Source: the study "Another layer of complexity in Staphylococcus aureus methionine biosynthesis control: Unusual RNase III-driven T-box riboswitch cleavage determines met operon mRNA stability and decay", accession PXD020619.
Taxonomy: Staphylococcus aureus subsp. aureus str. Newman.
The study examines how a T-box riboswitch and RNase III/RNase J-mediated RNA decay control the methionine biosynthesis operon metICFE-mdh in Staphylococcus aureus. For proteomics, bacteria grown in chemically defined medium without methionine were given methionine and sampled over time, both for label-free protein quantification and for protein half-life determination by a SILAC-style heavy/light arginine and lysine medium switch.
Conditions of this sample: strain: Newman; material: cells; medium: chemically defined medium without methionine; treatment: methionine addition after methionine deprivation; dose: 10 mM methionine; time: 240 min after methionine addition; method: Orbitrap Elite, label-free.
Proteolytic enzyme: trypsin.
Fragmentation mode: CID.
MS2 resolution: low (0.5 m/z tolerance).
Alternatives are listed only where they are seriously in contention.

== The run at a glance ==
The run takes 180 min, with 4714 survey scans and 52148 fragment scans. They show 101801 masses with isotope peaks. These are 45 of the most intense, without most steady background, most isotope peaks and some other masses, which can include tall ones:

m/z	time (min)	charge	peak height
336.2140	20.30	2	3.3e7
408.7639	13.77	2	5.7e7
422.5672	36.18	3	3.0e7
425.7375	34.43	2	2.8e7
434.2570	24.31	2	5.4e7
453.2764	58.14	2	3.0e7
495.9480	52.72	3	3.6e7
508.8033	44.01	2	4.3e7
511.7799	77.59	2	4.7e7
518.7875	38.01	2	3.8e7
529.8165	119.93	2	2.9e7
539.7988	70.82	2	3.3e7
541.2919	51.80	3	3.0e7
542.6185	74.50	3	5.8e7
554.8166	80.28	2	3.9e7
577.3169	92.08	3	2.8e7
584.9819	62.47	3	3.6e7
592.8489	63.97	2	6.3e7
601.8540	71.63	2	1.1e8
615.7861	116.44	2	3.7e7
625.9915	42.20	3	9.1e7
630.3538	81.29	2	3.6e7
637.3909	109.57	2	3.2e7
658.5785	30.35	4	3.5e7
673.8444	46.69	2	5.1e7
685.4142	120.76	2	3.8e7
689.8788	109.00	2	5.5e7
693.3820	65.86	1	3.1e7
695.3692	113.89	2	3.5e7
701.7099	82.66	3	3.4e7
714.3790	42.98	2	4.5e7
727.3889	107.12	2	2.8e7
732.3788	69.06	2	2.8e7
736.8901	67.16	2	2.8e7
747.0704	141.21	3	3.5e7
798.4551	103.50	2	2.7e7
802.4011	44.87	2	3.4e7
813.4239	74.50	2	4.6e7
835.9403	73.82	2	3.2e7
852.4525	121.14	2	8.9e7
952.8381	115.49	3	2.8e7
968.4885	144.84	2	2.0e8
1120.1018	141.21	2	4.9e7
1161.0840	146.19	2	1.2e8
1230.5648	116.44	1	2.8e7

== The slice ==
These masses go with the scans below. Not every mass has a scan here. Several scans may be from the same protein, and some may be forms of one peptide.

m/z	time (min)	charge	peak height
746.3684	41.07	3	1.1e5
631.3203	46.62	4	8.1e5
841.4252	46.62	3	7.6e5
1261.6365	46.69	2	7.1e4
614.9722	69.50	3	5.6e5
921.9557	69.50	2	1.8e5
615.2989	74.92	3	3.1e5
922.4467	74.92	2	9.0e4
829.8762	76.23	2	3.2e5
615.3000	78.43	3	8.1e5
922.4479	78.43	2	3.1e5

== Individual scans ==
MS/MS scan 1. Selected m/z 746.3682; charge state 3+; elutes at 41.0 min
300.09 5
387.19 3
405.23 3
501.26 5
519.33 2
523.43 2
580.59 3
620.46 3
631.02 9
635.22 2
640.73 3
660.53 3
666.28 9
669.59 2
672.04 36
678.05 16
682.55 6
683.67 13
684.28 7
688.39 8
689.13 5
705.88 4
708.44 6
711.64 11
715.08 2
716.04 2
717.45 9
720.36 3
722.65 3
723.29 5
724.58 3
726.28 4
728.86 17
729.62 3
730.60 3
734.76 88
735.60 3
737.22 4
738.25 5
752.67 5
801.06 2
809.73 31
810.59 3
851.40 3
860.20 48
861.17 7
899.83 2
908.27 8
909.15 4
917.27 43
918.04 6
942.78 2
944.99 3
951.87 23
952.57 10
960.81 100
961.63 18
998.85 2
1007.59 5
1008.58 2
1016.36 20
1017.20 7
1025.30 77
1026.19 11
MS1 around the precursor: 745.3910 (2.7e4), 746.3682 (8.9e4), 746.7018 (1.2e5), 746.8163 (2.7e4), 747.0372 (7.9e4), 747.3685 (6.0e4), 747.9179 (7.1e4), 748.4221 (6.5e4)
Marked peaks: no assignments
Leading candidate: none found

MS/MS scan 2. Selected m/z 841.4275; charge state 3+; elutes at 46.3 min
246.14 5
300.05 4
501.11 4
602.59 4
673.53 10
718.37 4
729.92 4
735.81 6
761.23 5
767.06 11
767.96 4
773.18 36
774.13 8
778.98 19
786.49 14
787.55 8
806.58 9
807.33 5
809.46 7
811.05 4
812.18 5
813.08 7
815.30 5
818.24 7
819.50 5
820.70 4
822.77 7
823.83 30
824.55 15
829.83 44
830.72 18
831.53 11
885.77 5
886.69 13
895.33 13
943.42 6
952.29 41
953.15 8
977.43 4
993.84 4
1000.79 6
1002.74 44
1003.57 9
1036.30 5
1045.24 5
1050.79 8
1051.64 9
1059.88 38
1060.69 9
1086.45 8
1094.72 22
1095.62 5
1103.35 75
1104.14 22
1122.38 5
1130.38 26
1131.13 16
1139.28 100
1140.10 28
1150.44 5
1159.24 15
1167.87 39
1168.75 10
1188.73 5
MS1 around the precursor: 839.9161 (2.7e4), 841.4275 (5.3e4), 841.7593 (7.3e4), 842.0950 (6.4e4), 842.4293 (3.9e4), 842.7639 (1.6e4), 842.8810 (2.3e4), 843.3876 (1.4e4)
Marked peaks: 246.14 = y2; 673.53 = y6; 786.49 = y7; 1000.79 = y9; 895.33 = y16^2; 952.29 = y17^2; 1002.74 = y18^2; 1059.88 = y19^2; 1103.35 = y20^2; 1167.87 = y21^2; 778.98 = y21^3; 977.43 = b9; 819.50 = b15^2; 1139.28 = b21^2; 1188.73 = b22^2; 1050.79 = y19-H2O^2; 300.05 = b3-H2O; 787.55 = y7+i
Leading candidate: STESNTNQDTNTTKDVIALKDVK (99%)

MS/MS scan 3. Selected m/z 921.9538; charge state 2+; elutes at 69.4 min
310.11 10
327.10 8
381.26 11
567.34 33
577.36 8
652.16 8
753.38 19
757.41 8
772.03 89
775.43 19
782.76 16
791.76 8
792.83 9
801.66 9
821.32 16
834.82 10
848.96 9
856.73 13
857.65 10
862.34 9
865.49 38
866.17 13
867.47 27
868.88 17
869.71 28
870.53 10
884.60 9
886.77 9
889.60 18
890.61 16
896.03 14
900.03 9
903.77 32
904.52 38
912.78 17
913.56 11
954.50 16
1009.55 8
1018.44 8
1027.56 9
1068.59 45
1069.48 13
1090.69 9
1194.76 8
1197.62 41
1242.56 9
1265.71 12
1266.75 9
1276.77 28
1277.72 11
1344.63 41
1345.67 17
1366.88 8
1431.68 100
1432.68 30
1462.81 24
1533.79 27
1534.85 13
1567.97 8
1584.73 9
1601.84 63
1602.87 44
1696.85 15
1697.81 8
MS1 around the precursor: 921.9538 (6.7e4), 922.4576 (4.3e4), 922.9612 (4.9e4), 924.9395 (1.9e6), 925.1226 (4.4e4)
Marked peaks: 310.11 = y2; 381.26 = y3; 567.34 = y4; 753.38 = y6; 867.47 = y7; 954.50 = y8; 1068.59 = y9; 1197.62 = y10; 1344.63 = y11; 1431.68 = y12; 1601.84 = y14; 801.66 = y14^2; 865.49 = y15^2; 775.43 = b7; 889.60 = b8; 1090.69 = b10; 1276.77 = b12; 1462.81 = b13; 1533.79 = b14; 1696.85 = b15; 848.96 = b15^2; 1584.73 = y14-NH3; 757.41 = b7-H2O; 1069.48 = y9+i; 1277.72 = b12+i; 1345.67 = y11+i; 1432.68 = y12+i; 1534.85 = b14+i; 1602.87 = y14+i; 1697.81 = b15+i
Leading candidate: LKGISFENSNGEWAYK (99%)

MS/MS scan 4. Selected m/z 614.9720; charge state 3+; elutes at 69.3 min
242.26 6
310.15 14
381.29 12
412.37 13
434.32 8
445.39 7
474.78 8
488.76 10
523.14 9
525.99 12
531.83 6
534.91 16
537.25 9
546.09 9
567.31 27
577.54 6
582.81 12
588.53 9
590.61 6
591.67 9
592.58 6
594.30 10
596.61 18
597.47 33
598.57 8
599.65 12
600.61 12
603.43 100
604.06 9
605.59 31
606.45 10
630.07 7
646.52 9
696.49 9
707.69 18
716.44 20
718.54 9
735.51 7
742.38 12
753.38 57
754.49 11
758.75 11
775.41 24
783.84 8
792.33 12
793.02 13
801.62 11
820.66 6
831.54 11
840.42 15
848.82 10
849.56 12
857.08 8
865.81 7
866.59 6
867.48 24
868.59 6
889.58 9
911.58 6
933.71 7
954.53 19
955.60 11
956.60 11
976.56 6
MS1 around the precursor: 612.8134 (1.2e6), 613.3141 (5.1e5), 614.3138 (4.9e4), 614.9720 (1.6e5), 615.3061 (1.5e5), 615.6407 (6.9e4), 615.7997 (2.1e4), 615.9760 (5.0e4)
The same neutral mass as scan 3, in a different charge state and at about the same time. The peaks in common include that scan's b8, y2, y3, y4, y6, y7, y8 and y14^2.
Marked peaks: 310.15 = y2; 381.29 = y3; 567.31 = y4; 696.49 = y5; 753.38 = y6; 867.48 = y7; 434.32 = y7^2; 954.53 = y8; 534.91 = y9^2; 599.65 = y10^2; 716.44 = y12^2; 801.62 = y14^2; 242.26 = b2; 412.37 = b4; 646.52 = b6; 775.41 = b7; 889.58 = b8; 445.39 = b8^2; 976.56 = b9; 488.76 = b9^2; 546.09 = b10^2; 735.51 = y6-H2O; 754.49 = y6+i; 868.59 = y7+i; 955.60 = y8+i
Leading candidate: LKGISFENSNGEWAYK (99%)

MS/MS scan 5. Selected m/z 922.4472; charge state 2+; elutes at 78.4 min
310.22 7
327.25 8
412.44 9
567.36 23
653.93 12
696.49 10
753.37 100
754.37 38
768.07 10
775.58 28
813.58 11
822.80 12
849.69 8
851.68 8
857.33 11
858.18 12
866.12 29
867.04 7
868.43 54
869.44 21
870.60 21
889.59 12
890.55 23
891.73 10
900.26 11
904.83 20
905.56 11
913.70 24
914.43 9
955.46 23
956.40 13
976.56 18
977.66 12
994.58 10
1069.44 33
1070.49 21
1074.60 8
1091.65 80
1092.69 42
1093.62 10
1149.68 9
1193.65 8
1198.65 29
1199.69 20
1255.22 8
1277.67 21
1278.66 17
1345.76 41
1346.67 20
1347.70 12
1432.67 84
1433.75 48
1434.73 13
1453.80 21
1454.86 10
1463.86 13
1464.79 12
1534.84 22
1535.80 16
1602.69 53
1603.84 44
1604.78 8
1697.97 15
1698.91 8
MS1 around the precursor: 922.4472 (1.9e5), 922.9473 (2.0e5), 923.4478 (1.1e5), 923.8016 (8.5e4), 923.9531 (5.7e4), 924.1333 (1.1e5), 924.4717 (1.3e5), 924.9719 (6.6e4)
Relative to scan 4, the neutral mass is about 0.99 Da heavier. The peaks in common include scan 4's b4, b7, b8, b9, y2, y4, y5 and y6.
Marked peaks: 310.22 = y2; 567.36 = y4; 696.49 = y5; 753.37 = y6; 868.43 = y7; 955.46 = y8; 1069.44 = y9; 1198.65 = y10; 1345.76 = y11; 1432.67 = y12; 1602.69 = y14; 866.12 = y15^2; 412.44 = b4; 775.58 = b7; 889.59 = b8; 976.56 = b9; 1091.65 = b10; 1277.67 = b12; 1463.86 = b13; 1534.84 = b14; 768.07 = b14^2; 1697.97 = b15; 849.69 = b15^2; 1074.60 = b10-NH3; 913.70 = prec-H2O^2; 754.37 = y6+i; 869.44 = y7+i; 956.40 = y8+i; 977.66 = b9+i; 1070.49 = y9+i; 1092.69 = b10+i; 1199.69 = y10+i; 1278.66 = b12+i; 1346.67 = y11+i; 1433.75 = y12+i; 1464.79 = b13+i; 1535.80 = b14+i; 1603.84 = y14+i; 1698.91 = b15+i
Leading candidate: LKGISFENSN(+0.98)GEWAYK (99%)

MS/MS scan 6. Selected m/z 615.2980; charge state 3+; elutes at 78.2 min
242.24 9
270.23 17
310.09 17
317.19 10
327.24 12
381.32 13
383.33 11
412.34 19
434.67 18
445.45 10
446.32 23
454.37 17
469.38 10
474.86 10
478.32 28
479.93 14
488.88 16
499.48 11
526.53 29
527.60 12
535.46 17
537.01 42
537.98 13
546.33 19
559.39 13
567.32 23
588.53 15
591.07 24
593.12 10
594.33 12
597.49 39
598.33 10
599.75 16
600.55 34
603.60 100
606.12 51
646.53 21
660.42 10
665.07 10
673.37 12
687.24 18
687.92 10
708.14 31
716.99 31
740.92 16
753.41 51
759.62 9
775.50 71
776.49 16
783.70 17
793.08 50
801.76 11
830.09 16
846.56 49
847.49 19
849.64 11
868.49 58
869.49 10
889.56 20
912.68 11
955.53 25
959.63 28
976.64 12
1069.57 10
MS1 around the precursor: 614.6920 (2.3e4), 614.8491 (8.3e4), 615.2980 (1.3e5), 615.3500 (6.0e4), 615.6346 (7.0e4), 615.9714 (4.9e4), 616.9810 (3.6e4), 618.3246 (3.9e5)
Same neutral mass as scan 5, in a different charge state and at about the same time. The peaks in common include scan 5's b8, b9, b15^2, y4, y6, y7, y8 and y9.
Marked peaks: 381.32 = y3; 567.32 = y4; 753.41 = y6; 868.49 = y7; 955.53 = y8; 478.32 = y8^2; 1069.57 = y9; 535.46 = y9^2; 599.75 = y10^2; 673.37 = y11^2; 716.99 = y12^2; 242.24 = b2; 412.34 = b4; 499.48 = b5; 646.53 = b6; 775.50 = b7; 889.56 = b8; 445.45 = b8^2; 976.64 = b9; 488.88 = b9^2; 546.33 = b10^2; 849.64 = b15^2; 793.08 = y14-H2O^2; 479.93 = b9-H2O^2; 776.49 = b7+i; 869.49 = y7+i
Leading candidate: LKGISFENSN(+0.98)GEWAYK (99%)

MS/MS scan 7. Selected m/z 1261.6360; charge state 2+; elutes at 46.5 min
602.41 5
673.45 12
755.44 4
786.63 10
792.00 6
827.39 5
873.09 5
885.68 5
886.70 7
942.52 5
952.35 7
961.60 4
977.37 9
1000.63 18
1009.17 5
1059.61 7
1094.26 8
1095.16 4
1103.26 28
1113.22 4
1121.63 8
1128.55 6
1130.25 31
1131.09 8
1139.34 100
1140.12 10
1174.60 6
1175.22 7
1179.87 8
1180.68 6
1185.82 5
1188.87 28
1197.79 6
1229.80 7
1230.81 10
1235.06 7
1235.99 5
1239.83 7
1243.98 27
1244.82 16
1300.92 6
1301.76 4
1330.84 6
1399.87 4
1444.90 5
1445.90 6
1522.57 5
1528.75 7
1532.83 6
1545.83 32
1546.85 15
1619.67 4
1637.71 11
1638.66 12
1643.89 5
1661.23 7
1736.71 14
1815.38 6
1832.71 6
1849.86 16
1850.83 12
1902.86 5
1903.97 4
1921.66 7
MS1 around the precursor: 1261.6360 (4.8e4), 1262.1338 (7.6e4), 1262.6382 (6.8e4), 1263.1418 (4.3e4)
Same neutral mass as scan 2, in a different charge state and at about the same time. Shared peaks include scan 2's b9, b21^2, b22^2, y6, y7, y9, y19^2 and y20^2.
Marked peaks: 602.41 = y5; 673.45 = y6; 786.63 = y7; 885.68 = y8; 1000.63 = y9; 1229.80 = y11; 1330.84 = y12; 1444.90 = y13; 1545.83 = y14; 1059.61 = y19^2; 1103.26 = y20^2; 977.37 = b9; 1522.57 = b14; 1637.71 = b15; 1736.71 = b16; 1849.86 = b17; 1139.34 = b21^2; 1188.87 = b22^2; 1643.89 = y15-NH3; 1174.60 = b11-H2O; 1619.67 = b15-H2O; 1902.86 = b18-H2O; 1130.25 = b21-H2O^2; 1445.90 = y13+i; 1546.85 = y14+i; 1638.66 = b15+i; 1850.83 = b17+i
Leading candidate: STESNTNQDTNTTKDVIALKDVK (99%)

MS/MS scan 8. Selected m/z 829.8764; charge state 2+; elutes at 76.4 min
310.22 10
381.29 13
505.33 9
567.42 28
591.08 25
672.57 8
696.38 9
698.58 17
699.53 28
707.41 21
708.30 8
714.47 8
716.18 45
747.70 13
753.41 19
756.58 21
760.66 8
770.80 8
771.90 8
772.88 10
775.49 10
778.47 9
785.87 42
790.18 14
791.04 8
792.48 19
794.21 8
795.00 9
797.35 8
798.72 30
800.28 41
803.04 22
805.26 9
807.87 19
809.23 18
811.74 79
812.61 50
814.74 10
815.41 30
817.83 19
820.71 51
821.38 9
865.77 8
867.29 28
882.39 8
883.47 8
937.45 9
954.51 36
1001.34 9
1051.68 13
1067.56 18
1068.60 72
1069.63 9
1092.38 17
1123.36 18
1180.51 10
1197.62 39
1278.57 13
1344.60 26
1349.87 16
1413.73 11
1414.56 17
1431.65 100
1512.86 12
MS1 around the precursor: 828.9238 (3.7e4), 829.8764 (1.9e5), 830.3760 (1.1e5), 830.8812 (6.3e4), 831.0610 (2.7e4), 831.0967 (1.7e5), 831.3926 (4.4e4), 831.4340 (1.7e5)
Compared with scan 3, the neutral mass is about 184.15 Da lighter. Recurring here: scan 3's y4, y6, y7, y8, y9, y10, y11 and y12. Shifted by that mass: scan 3's b12 to 1092.38 (b10 here), b13 to 1278.57 (b11 here), b15 to 1512.86 (b13 here).
Marked peaks: 310.22 = y2; 381.29 = y3; 567.42 = y4; 696.38 = y5; 753.41 = y6; 867.29 = y7; 954.51 = y8; 1068.60 = y9; 1197.62 = y10; 1344.60 = y11; 1431.65 = y12; 716.18 = y12^2; 772.88 = y13^2; 792.48 = b7; 1092.38 = b10; 1278.57 = b11; 1512.86 = b13; 937.45 = y8-NH3; 1180.51 = y10-NH3; 1413.73 = y12-H2O; 1414.56 = y12-NH3; 775.49 = b7-NH3; 820.71 = prec-H2O^2; 1069.63 = y9+i
Leading candidate: (+57.02)-GISFENSNGEWAYK (80%)

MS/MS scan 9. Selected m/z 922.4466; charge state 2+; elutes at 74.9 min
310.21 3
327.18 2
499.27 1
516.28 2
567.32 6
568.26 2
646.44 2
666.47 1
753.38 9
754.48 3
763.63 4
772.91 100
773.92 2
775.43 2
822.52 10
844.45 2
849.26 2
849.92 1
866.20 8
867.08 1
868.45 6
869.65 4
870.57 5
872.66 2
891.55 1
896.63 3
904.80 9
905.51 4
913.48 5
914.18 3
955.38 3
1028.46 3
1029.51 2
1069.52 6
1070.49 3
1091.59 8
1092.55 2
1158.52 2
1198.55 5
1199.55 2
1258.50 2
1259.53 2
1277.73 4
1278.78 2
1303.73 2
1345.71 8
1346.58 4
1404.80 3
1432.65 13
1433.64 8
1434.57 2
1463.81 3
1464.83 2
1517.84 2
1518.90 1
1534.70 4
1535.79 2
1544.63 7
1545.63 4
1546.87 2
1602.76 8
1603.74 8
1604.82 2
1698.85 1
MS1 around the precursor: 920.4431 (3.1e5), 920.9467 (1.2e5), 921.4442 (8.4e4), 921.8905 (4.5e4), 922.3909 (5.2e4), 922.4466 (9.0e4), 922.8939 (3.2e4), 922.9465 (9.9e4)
Same precursor as scan 5, but 3 min earlier. The peaks in common include that scan's y6, y7, y8, y9, y10, y11, y12 and y14.
Marked peaks: 310.21 = y2; 567.32 = y4; 753.38 = y6; 868.45 = y7; 955.38 = y8; 1069.52 = y9; 1198.55 = y10; 1345.71 = y11; 1432.65 = y12; 772.91 = y13^2; 1602.76 = y14; 646.44 = b6; 775.43 = b7; 1091.59 = b10; 1277.73 = b12; 1463.81 = b13; 1534.70 = b14; 1259.53 = b12-H2O; 1517.84 = b14-NH3; 913.48 = prec-H2O^2; 568.26 = y4+i; 754.48 = y6+i; 869.65 = y7+i; 1070.49 = y9+i; 1092.55 = b10+i; 1199.55 = y10+i; 1278.78 = b12+i; 1346.58 = y11+i; 1433.64 = y12+i; 1464.83 = b13+i; 1518.90 = b14-NH3+i; 1535.79 = b14+i; 1603.74 = y14+i
Leading candidate: LKGISFENSN(+0.98)GEWAYK (98%)

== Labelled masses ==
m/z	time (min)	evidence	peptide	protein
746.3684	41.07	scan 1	not assigned	-
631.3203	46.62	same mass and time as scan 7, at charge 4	STESNTNQDTNTTKDVIALKDVK	Uncharacterized protein (A0A0H3K685)
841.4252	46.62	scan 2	STESNTNQDTNTTKDVIALKDVK	Uncharacterized protein (A0A0H3K685)
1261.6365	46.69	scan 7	STESNTNQDTNTTKDVIALKDVK	Uncharacterized protein (A0A0H3K685)
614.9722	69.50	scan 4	LKGISFENSNGEWAYK	Uncharacterized protein (A0A0H3K685)
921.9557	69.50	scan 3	LKGISFENSNGEWAYK	Uncharacterized protein (A0A0H3K685)
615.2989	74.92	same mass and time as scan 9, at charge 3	LKGISFENSN(+0.98)GEWAYK	Uncharacterized protein (A0A0H3K685)
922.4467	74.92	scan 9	LKGISFENSN(+0.98)GEWAYK	Uncharacterized protein (A0A0H3K685)
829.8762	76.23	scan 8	(+57.02)-GISFENSNGEWAYK (uncertain)	Uncharacterized protein (A0A0H3K685), if the peptide is right
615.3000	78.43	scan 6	LKGISFENSN(+0.98)GEWAYK	Uncharacterized protein (A0A0H3K685)
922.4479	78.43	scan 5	LKGISFENSN(+0.98)GEWAYK	Uncharacterized protein (A0A0H3K685)

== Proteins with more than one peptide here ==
- Scans 2, 3, 4, 5, 6, 7 and 9: 2 peptides of Uncharacterized protein (NWMN_0364, A0A0H3K685). These scans cover residues 30-52 and 71-86 of its 190 residues. Scan 8 may belong here too.